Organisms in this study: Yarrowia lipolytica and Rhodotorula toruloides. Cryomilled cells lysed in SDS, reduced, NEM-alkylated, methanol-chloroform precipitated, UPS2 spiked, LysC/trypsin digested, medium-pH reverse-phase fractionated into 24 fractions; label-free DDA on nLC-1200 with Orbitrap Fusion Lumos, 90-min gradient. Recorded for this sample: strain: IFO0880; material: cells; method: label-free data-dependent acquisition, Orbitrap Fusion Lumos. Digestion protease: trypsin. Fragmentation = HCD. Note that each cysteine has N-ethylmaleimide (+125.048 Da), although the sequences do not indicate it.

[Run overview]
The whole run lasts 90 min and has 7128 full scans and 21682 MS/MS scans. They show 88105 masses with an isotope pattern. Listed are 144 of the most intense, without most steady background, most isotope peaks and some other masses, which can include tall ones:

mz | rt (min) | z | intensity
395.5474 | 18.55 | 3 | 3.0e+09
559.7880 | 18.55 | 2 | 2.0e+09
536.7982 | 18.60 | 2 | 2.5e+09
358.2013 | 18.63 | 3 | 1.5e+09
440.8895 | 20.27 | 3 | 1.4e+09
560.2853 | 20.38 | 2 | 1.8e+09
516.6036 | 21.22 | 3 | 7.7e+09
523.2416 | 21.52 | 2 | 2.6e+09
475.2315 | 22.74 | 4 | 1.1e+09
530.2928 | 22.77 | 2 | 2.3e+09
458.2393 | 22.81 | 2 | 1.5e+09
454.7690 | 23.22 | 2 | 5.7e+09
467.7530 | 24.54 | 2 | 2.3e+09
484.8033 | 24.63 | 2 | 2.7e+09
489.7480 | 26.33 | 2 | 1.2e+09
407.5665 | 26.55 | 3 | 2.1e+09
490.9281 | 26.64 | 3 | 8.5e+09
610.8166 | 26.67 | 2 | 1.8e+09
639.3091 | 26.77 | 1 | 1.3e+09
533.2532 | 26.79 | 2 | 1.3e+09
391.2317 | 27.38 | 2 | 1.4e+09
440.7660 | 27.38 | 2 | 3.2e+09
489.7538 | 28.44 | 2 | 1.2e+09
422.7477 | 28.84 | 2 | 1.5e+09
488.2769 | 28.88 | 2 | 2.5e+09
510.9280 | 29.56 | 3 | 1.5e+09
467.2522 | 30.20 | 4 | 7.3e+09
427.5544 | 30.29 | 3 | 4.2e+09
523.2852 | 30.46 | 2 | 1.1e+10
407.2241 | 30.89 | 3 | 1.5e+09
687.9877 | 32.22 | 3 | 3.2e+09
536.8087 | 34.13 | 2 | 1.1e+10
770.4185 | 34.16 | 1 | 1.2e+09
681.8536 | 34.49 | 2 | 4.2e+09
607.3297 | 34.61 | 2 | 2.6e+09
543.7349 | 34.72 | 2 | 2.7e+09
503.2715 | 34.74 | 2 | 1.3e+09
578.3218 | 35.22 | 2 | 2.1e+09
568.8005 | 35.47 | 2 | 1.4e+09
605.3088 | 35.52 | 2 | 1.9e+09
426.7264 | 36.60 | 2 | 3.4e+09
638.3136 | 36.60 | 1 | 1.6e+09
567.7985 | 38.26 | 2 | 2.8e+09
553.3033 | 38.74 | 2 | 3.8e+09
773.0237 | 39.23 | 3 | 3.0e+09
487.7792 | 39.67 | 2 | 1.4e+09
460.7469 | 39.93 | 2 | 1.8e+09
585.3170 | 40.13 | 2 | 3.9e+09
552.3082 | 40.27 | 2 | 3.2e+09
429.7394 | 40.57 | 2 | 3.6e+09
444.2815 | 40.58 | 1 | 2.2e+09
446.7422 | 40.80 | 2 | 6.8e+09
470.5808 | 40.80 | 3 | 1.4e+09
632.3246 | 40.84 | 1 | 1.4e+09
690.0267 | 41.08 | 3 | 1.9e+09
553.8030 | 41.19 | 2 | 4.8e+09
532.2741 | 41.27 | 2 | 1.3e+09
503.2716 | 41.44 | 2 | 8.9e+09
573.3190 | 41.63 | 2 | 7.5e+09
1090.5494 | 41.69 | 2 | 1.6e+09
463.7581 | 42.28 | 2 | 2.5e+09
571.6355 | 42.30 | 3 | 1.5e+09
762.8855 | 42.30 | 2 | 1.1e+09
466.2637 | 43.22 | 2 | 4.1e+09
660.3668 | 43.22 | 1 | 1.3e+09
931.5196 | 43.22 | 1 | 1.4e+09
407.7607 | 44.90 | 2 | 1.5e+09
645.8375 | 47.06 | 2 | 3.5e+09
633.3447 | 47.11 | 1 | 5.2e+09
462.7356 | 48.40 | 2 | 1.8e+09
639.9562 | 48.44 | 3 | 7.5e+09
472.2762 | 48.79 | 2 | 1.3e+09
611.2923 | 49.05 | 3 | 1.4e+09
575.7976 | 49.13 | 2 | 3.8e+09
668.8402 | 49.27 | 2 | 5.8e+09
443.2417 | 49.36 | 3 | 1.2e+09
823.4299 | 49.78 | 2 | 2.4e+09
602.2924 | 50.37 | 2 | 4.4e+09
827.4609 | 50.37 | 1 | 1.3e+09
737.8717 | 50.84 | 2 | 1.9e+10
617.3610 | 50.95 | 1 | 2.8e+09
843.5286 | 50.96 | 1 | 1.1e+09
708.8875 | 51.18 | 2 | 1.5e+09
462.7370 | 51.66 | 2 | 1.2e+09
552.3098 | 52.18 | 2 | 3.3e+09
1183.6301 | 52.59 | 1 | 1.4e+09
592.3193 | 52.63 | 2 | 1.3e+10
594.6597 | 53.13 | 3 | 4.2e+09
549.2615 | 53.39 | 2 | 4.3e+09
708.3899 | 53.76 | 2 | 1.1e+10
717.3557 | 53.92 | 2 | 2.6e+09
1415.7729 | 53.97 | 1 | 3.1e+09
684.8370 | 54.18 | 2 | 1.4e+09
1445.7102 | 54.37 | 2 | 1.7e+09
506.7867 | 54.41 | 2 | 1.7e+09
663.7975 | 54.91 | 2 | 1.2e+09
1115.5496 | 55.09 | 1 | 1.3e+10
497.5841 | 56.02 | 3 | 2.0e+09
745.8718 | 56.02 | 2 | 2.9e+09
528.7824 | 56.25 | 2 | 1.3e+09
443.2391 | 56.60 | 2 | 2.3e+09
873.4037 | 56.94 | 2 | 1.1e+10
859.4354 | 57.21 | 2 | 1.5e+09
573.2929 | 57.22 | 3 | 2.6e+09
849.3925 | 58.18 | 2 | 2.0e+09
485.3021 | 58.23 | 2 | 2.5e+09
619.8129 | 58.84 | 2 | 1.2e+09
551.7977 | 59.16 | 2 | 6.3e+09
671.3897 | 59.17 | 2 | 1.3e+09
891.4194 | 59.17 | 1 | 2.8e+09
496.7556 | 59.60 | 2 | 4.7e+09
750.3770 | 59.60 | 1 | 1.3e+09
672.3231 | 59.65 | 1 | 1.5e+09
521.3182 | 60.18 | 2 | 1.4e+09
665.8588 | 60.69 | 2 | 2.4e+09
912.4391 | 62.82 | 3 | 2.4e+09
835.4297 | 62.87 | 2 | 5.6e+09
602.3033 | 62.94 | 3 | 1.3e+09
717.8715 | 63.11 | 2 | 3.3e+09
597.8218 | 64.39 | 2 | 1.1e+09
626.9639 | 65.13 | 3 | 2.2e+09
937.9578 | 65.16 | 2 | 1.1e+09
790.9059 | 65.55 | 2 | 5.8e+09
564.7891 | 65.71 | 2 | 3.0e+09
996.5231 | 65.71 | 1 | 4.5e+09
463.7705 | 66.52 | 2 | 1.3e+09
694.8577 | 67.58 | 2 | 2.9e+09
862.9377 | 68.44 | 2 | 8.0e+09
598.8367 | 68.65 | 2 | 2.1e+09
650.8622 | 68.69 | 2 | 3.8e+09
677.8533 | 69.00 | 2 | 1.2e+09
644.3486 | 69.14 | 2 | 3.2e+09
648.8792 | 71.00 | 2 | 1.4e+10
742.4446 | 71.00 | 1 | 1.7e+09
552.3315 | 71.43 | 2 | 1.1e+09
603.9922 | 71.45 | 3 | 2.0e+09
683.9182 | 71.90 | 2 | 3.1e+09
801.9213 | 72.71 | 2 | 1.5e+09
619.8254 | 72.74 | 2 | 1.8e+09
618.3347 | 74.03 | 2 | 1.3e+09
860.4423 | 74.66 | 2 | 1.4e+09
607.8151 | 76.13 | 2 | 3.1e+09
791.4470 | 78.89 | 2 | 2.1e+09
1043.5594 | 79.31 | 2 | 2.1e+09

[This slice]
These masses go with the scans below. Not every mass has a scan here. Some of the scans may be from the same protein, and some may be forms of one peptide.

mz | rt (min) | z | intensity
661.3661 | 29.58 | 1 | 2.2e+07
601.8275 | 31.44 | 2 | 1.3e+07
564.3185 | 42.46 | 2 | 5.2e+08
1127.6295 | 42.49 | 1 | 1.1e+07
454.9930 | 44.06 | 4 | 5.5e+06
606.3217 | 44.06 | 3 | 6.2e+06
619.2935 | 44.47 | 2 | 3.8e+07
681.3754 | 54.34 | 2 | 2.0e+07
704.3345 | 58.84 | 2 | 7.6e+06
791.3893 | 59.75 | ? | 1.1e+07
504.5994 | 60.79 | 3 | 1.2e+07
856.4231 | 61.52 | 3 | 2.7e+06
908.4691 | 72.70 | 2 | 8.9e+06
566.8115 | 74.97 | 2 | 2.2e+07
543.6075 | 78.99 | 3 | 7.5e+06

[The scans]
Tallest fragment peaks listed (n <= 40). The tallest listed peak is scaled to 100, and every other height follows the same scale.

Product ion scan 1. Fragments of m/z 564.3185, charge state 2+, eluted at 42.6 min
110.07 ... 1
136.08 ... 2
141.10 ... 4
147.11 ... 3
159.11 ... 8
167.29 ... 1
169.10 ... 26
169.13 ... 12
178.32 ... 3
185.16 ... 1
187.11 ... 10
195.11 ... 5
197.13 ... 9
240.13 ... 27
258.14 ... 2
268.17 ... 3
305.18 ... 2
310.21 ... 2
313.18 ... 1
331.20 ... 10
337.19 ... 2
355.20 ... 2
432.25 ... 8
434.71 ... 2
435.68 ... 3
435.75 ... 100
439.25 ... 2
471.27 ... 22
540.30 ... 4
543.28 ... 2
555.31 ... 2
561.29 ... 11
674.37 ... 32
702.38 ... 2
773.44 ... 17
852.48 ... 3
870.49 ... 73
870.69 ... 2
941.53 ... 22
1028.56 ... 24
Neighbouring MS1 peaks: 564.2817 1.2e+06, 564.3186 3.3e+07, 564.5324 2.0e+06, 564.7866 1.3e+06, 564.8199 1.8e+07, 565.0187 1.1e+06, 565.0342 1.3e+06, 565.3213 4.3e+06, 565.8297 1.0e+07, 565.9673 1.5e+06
Sequences that fit:
- VSAPVLETPSK | very strong
Source protein: BY PROTMAP: gi|472584730|gb|EMS22316.1| ribonucleoside-diphosphate reductase subunit M2 [Rhodosporidium toruloides NP11] gi|647399163|emb|CDR43674.1| RHTO0S08e04280g1_1 [Rhodosporidium toruloides] (FGENESH: predicted gene_5.431, A0A0K3CET0)
Ion assignments: [(147.11, "y1"), (331.20, "y3"), (432.25, "y4"), (561.29, "y5"), (674.37, "y6"), (773.44, "y7"), (870.49, "y8"), (435.75, "y8²⁺"), (941.53, "y9"), (471.27, "y9²⁺"), (1028.56, "y10"), (187.11, "b2"), (258.14, "b3"), (355.20, "b4"), (313.18, "y3-H2O"), (543.28, "y5-H2O"), (852.48, "y8-H2O"), (169.10, "b2-H2O"), (240.13, "b3-H2O"), (337.19, "b4-H2O"), (159.11, "a2"), (555.31, "prec-H2O²⁺"), (169.13, "internal PV-CO"), (197.13, "internal PV"), (268.17, "internal APV"), (310.21, "internal PVL"), (439.25, "internal PVLE"), (540.30, "internal PVLET")]

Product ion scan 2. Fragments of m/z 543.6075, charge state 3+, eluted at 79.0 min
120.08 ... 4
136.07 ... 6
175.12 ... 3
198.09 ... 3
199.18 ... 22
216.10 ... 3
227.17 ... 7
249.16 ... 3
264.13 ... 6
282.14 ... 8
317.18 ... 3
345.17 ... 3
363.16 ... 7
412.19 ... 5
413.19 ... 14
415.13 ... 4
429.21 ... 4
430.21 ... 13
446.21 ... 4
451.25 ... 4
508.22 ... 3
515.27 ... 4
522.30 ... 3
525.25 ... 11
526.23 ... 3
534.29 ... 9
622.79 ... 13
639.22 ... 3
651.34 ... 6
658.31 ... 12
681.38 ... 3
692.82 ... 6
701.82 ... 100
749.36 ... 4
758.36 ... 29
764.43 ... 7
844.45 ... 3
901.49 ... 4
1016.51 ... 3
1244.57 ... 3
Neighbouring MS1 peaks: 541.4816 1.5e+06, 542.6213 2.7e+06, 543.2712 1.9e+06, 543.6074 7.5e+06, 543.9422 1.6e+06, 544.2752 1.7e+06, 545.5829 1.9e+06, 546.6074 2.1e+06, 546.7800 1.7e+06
Sequences that fit:
- ILSACDHLESLFR | very strong
Source protein: Ubiquinone biosynthesis monooxygenase COQ6, mitochondrial (COQ6, A0A2T0A611)
Ion assignments: [(175.12, "y1"), (522.30, "y4"), (651.34, "y5"), (764.43, "y6"), (901.49, "y7"), (451.25, "y7²⁺"), (1016.51, "y8"), (1244.57, "y9"), (622.79, "y9²⁺"), (658.31, "y10²⁺"), (701.82, "y11²⁺"), (758.36, "y12²⁺"), (227.17, "b2"), (692.82, "y11-H2O²⁺"), (749.36, "y12-H2O²⁺"), (199.18, "a2"), (415.13, "internal ACD"), (120.08, "Imm-F")]

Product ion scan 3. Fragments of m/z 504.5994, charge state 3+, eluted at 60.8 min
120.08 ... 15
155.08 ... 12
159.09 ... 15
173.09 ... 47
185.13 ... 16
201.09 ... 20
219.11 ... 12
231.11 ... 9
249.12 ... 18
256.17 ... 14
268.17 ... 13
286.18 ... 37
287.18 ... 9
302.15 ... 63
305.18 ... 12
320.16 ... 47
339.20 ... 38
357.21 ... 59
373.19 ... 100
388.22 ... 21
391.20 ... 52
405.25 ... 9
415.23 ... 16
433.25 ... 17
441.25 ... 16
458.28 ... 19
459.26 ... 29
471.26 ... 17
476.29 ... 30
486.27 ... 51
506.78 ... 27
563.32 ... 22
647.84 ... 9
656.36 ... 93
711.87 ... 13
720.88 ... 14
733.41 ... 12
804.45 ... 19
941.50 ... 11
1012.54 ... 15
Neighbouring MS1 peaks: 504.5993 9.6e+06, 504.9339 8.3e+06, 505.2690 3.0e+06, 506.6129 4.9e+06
Sequences that fit:
- AEWLAHASLLDGTK | very strong
Source protein: Alpha/Beta hydrolase fold (FGENESH: predicted gene_5.615, A0A0K3CBT0)
Ion assignments: [(305.18, "y3"), (733.41, "y7"), (804.45, "y8"), (941.50, "y9"), (471.26, "y9²⁺"), (1012.54, "y10"), (506.78, "y10²⁺"), (563.32, "y11²⁺"), (656.36, "y12²⁺"), (720.88, "y13²⁺"), (201.09, "b2"), (647.84, "y12-NH3²⁺"), (711.87, "y13-H2O²⁺"), (173.09, "a2"), (159.09, "Imm-W")]

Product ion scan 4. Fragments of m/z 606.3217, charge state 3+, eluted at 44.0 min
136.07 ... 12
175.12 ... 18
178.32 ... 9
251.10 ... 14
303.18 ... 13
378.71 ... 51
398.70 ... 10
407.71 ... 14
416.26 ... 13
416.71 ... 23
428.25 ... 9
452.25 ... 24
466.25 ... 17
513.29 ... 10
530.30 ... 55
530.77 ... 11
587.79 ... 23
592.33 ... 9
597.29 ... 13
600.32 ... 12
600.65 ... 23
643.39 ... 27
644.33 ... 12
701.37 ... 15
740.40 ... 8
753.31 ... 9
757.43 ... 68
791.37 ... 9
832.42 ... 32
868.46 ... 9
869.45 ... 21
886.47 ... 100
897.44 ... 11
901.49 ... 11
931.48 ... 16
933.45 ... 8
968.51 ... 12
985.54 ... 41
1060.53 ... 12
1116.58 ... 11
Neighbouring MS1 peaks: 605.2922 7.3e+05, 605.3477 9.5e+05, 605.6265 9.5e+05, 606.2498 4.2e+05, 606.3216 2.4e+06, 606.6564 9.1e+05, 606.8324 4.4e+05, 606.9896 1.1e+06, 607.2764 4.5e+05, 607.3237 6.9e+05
Sequences that fit:
- RKPMSTMVENLNLQR | very strong
Source protein: Ubiquinone biosynthesis monooxygenase COQ6, mitochondrial (COQ6, A0A2T0A611)
Ion assignments: [(175.12, "y1"), (303.18, "y2"), (416.26, "y3"), (530.30, "y4"), (643.39, "y5"), (757.43, "y6"), (886.47, "y7"), (985.54, "y8"), (1116.58, "y9"), (832.42, "b7"), (416.71, "b7²⁺"), (931.48, "b8"), (466.25, "b8²⁺"), (1060.53, "b9"), (530.77, "b9²⁺"), (587.79, "b10²⁺"), (644.33, "b11²⁺"), (740.40, "y6-NH3"), (868.46, "y7-H2O"), (869.45, "y7-NH3"), (968.51, "y8-NH3"), (407.71, "b7-H2O²⁺"), (600.65, "prec-NH3³⁺")]

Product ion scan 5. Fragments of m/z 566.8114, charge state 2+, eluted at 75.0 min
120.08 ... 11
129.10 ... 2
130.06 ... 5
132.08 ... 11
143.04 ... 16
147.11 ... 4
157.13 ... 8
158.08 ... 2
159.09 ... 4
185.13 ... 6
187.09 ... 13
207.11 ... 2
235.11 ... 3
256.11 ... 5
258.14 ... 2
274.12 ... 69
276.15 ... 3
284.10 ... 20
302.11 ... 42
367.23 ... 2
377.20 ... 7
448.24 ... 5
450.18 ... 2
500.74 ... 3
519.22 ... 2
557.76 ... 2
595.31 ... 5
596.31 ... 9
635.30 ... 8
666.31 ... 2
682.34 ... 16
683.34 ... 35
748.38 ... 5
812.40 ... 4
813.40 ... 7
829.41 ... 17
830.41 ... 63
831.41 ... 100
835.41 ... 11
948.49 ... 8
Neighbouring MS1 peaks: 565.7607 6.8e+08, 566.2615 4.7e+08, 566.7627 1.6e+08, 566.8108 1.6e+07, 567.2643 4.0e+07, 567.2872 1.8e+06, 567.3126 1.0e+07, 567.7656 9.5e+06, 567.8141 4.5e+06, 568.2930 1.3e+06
Sequences that fit:
- ALLSLGGGMWK | strong
Source protein: N-acetyl-D-glucosamine kinase (FGENESH: predicted gene_13.150, A0A0K3CLD4)
Ion assignments: [(147.11, "y1"), (635.30, "y6"), (748.38, "y7"), (835.41, "y8"), (948.49, "y9"), (185.13, "b2"), (129.10, "y1-H2O"), (367.23, "b4-H2O"), (157.13, "a2"), (159.09, "Imm-W")]
Probably co-isolated: DWFSFATEK/2 at m/z 565.76, with y2 276.15, b2 302.11, y3 377.20, y4 448.24, y5 595.31, y6 682.34, y7 829.41

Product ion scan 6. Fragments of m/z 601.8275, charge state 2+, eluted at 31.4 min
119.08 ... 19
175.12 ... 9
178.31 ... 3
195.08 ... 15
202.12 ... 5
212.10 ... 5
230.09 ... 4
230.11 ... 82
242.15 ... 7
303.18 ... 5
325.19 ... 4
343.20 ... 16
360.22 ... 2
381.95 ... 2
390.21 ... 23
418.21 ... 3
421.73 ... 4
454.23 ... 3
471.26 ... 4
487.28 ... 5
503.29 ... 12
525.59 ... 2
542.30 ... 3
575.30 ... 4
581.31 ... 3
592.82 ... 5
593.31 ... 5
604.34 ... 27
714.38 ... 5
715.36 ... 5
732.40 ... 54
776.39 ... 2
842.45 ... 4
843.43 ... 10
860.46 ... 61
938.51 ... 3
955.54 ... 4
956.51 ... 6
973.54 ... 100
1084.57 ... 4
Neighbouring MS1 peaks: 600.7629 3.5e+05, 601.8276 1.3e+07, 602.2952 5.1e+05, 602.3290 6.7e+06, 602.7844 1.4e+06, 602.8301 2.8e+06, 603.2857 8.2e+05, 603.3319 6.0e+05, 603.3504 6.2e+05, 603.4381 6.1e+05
Sequences that fit:
- TQLQQTLSQR | very strong
Source protein: Exocyst complex component Sec6-domain containing protein (AAT19DRAFT_9290, A0A2T0AJR4)
Ion assignments: [(175.12, "y1"), (303.18, "y2"), (390.21, "y3"), (503.29, "y4"), (604.34, "y5"), (732.40, "y6"), (860.46, "y7"), (973.54, "y8"), (487.28, "y8²⁺"), (230.11, "b2"), (343.20, "b3"), (471.26, "b4"), (714.38, "y6-H2O"), (842.45, "y7-H2O"), (843.43, "y7-NH3"), (421.73, "y7-H2O²⁺"), (955.54, "y8-H2O"), (956.51, "y8-NH3"), (1084.57, "y9-NH3"), (542.30, "y9-H2O²⁺"), (212.10, "b2-H2O"), (325.19, "b3-H2O"), (454.23, "b4-NH3"), (202.12, "a2"), (592.82, "prec-H2O²⁺"), (593.31, "prec-NH3²⁺"), (242.15, "internal QL")]

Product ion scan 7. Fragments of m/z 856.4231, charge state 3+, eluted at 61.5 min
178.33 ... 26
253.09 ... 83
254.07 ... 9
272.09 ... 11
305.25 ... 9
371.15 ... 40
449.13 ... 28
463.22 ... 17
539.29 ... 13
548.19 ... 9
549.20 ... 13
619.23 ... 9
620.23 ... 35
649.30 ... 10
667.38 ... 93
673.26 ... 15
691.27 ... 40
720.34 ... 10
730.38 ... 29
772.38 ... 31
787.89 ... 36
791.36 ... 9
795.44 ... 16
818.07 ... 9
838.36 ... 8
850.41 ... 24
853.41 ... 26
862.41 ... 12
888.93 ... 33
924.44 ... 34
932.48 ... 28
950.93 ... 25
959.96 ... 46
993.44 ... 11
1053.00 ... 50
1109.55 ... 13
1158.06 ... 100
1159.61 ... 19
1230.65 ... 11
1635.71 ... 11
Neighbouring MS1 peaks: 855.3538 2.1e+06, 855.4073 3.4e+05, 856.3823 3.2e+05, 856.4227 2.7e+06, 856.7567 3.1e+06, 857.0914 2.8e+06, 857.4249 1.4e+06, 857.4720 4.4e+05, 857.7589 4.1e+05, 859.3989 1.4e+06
Sequences that fit:
- DHPLWAAAMN[Deamidated]GTAAGAVHQPPQLGR | strong
Source protein: polynucleotide adenylyltransferase (FGENESH: predicted gene_13.153, A0A0K3CP47)
Ion assignments: [(667.38, "y6"), (795.44, "y7"), (1159.61, "y11"), (1230.65, "y12"), (730.38, "y15²⁺"), (787.89, "y16²⁺"), (853.41, "y17²⁺"), (888.93, "y18²⁺"), (959.96, "y20²⁺"), (1053.00, "y21²⁺"), (1109.55, "y22²⁺"), (1158.06, "y23²⁺"), (818.07, "y24³⁺"), (253.09, "b2"), (463.22, "b4"), (649.30, "b5"), (720.34, "b6"), (862.41, "b8"), (993.44, "b9"), (950.93, "b19²⁺"), (850.41, "prec-H2O³⁺"), (539.29, "internal PLWAA")]

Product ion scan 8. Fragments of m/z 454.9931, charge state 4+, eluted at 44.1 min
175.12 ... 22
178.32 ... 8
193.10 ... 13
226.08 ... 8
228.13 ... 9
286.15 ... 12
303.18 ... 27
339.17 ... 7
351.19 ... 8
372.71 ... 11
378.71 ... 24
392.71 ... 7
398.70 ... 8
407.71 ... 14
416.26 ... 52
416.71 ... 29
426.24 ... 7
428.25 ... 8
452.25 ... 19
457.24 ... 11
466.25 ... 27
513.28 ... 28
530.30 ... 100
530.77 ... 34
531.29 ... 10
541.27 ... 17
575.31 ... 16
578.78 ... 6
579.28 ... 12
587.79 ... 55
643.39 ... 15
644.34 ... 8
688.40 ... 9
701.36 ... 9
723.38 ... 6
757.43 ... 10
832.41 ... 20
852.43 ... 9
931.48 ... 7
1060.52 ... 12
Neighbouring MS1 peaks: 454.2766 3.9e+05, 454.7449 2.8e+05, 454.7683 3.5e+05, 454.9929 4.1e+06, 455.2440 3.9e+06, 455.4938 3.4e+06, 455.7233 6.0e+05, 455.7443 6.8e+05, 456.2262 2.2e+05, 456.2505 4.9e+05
Same neutral mass as scan 4, at another charge and at about the same time. Shared peaks include that scan's b10²⁺, b11²⁺, y1, y2, y3, y4, y5 and y6.
Sequences that fit:
- RKPMSTMVENLNLQR | very strong
Source protein: Ubiquinone biosynthesis monooxygenase COQ6, mitochondrial (COQ6, A0A2T0A611)
Ion assignments: [(175.12, "y1"), (303.18, "y2"), (416.26, "y3"), (530.30, "y4"), (643.39, "y5"), (757.43, "y6"), (351.19, "b6²⁺"), (832.41, "b7"), (416.71, "b7²⁺"), (931.48, "b8"), (466.25, "b8²⁺"), (1060.52, "b9"), (530.77, "b9²⁺"), (587.79, "b10²⁺"), (644.34, "b11²⁺"), (286.15, "y2-NH3"), (513.28, "y4-NH3"), (407.71, "b7-H2O²⁺"), (457.24, "b8-H2O²⁺"), (578.78, "b10-H2O²⁺"), (579.28, "b10-NH3²⁺"), (228.13, "internal NL")]

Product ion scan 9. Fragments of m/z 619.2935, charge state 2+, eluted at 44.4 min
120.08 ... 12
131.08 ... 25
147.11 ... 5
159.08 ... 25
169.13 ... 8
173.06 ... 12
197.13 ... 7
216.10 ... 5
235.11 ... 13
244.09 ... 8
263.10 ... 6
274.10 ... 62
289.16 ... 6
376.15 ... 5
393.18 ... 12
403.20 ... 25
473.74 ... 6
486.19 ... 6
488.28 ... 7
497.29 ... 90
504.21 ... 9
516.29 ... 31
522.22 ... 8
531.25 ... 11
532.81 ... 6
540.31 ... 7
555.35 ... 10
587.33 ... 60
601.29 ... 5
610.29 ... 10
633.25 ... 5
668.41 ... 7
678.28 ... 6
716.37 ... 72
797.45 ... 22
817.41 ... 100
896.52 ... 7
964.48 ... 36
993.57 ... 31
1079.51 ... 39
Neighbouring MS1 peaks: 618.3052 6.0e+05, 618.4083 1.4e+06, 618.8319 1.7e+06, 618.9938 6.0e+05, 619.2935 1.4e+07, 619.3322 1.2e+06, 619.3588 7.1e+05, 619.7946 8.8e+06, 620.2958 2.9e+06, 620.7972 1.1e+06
Sequences that fit:
- SADFTEALNNR | very strong
Source protein: Exocyst complex component Sec6-domain containing protein (AAT19DRAFT_9290, A0A2T0AJR4)
Ion assignments: [(289.16, "y2"), (403.20, "y3"), (516.29, "y4"), (587.33, "y5"), (716.37, "y6"), (817.41, "y7"), (964.48, "y8"), (1079.51, "y9"), (159.08, "b2"), (274.10, "b3"), (522.22, "b5"), (473.74, "y8-H2O²⁺"), (531.25, "y9-H2O²⁺"), (504.21, "b5-H2O"), (633.25, "b6-H2O"), (131.08, "a2"), (610.29, "prec-H2O²⁺"), (235.11, "internal DF-CO"), (263.10, "internal DF"), (120.08, "Imm-F")]
Probably co-isolated: DGAPVEITGLHK/2 at m/z 618.83, with y1 147.11, b2 173.06, b3 244.09, y6 668.41, y7 797.45, y8 896.52, y9 993.57

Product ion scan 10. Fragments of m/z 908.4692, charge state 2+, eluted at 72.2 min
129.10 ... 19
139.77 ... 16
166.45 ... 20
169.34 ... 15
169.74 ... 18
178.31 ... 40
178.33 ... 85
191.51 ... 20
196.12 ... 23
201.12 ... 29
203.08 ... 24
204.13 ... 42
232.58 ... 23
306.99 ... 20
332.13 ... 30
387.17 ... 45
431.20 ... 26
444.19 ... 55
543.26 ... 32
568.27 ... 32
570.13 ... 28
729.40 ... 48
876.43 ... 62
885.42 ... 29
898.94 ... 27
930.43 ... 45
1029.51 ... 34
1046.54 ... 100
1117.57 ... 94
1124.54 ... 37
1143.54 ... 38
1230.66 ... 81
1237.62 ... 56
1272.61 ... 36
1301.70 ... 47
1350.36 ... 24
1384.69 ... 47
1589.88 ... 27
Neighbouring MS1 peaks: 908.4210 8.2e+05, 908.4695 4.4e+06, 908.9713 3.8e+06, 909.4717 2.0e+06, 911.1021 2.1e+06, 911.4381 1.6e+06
Sequences that fit:
- TVQDAALAGISDEDLLGK | strong
Source protein: BY PROTMAP: gi|647399005|emb|CDR43369.1| RHTO0S08e00826g1_1 [Rhodosporidium toruloides] (FGENESH: predicted gene_5.290, A0A0K3CAW2)
Ion assignments: [(204.13, "y2"), (876.43, "y8"), (1046.54, "y10"), (1117.57, "y11"), (1230.66, "y12"), (1301.70, "y13"), (201.12, "b2"), (129.10, "y1-H2O"), (1029.51, "y10-NH3")]

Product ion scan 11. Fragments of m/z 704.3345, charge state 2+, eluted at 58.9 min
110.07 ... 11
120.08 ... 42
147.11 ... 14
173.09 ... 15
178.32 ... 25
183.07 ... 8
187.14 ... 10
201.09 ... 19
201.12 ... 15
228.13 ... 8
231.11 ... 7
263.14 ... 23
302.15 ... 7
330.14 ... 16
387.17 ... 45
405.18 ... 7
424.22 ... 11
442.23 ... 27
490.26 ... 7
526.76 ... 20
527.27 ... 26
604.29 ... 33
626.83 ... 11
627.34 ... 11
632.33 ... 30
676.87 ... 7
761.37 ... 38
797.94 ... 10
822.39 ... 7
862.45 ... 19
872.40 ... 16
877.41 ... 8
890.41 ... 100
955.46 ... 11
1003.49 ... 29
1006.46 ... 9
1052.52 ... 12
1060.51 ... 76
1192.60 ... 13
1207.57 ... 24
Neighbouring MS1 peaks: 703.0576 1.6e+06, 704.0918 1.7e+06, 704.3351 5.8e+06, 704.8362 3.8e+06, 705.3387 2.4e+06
Sequences that fit:
- EAFGLEEGEDALK | very strong
Source protein: N-acetyl-D-glucosamine kinase (FGENESH: predicted gene_13.150, A0A0K3CLD4)
Ion assignments: [(147.11, "y1"), (632.33, "y6"), (761.37, "y7"), (890.41, "y8"), (1003.49, "y9"), (1060.51, "y10"), (1207.57, "y11"), (604.29, "y11²⁺"), (201.09, "b2"), (405.18, "b4"), (872.40, "y8-H2O"), (183.07, "b2-H2O"), (330.14, "b3-H2O"), (387.17, "b4-H2O"), (173.09, "a2"), (120.08, "Imm-F")]

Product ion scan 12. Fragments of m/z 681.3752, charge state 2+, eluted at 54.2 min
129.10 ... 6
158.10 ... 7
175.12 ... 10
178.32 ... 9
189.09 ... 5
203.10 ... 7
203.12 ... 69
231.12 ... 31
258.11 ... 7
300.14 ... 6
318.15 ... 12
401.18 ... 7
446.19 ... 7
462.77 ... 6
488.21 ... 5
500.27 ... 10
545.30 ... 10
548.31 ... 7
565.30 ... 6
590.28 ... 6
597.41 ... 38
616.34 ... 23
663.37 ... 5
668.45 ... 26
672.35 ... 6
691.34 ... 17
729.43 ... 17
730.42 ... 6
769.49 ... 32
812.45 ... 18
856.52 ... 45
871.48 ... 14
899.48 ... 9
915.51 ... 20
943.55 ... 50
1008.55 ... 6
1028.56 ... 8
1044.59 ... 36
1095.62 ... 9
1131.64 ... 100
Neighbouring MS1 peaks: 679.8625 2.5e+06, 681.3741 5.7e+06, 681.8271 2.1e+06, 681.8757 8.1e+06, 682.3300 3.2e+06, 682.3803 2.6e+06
Sequences that fit:
- MVSTSSTAPLLVR | very strong
Source protein: Uncharacterized protein (FGENESH: predicted gene_1.135, A0A0K3C3Z9)
Ion assignments: [(175.12, "y1"), (597.41, "y5"), (668.45, "y6"), (769.49, "y7"), (856.52, "y8"), (943.55, "y9"), (1044.59, "y10"), (1131.64, "y11"), (231.12, "b2"), (318.15, "b3"), (300.14, "b3-H2O"), (401.18, "b4-H2O"), (488.21, "b5-H2O"), (203.12, "a2"), (189.09, "internal ST")]

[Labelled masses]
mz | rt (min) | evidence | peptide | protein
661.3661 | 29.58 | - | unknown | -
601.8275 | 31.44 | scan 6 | TQLQQTLSQR | Exocyst complex component Sec6-domain containing protein (A0A2T0AJR4)
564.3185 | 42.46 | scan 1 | VSAPVLETPSK | BY PROTMAP: gi|472584730|gb|EMS22316.1| ribonucleoside-diphosphate reductase subunit M2 [Rhodosporidium toruloides NP11] gi|647399163|emb|CDR43674.1| RHTO0S08e04280g1_1 [Rhodosporidium toruloides] (A0A0K3CET0)
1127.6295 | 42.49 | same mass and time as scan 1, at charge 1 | VSAPVLETPSK | BY PROTMAP: gi|472584730|gb|EMS22316.1| ribonucleoside-diphosphate reductase subunit M2 [Rhodosporidium toruloides NP11] gi|647399163|emb|CDR43674.1| RHTO0S08e04280g1_1 [Rhodosporidium toruloides] (A0A0K3CET0)
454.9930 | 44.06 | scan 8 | RKPMSTMVENLNLQR | COQ6
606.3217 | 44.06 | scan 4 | RKPMSTMVENLNLQR | COQ6
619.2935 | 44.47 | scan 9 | SADFTEALNNR | Exocyst complex component Sec6-domain containing protein (A0A2T0AJR4)
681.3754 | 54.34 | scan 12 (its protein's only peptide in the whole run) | MVSTSSTAPLLVR | Uncharacterized protein (A0A0K3C3Z9) (rests on one peptide)
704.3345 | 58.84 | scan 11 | EAFGLEEGEDALK | N-acetyl-D-glucosamine kinase (A0A0K3CLD4)
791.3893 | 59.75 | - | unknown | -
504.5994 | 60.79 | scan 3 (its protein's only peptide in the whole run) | AEWLAHASLLDGTK | Alpha/Beta hydrolase fold (A0A0K3CBT0) (rests on one peptide)
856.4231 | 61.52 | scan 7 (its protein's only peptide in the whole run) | DHPLWAAAMN[Deamidated]GTAAGAVHQPPQLGR | polynucleotide adenylyltransferase (A0A0K3CP47) (rests on one peptide)
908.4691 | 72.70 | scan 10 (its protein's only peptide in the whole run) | TVQDAALAGISDEDLLGK | BY PROTMAP: gi|647399005|emb|CDR43369.1| RHTO0S08e00826g1_1 [Rhodosporidium toruloides] (A0A0K3CAW2) (rests on one peptide)
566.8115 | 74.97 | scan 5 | ALLSLGGGMWK | N-acetyl-D-glucosamine kinase (A0A0K3CLD4)
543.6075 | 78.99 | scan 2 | ILSACDHLESLFR | COQ6

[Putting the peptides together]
- Scans 2, 4 and 8: 2 peptides of Ubiquinone biosynthesis monooxygenase COQ6, mitochondrial (COQ6, A0A2T0A611). These scans cover residues 184-198 and 529-541 of its 630 residues.
- Scans 5 and 11: 2 peptides of N-acetyl-D-glucosamine kinase (FGENESH: predicted gene_13.150, A0A0K3CLD4). These scans cover residues 112-124 and 319-329 of its 370 residues.
- Scans 6 and 9: 2 peptides of Exocyst complex component Sec6-domain containing protein (AAT19DRAFT_9290, A0A2T0AJR4). These scans cover residues 41-50 and 540-550 of its 779 residues.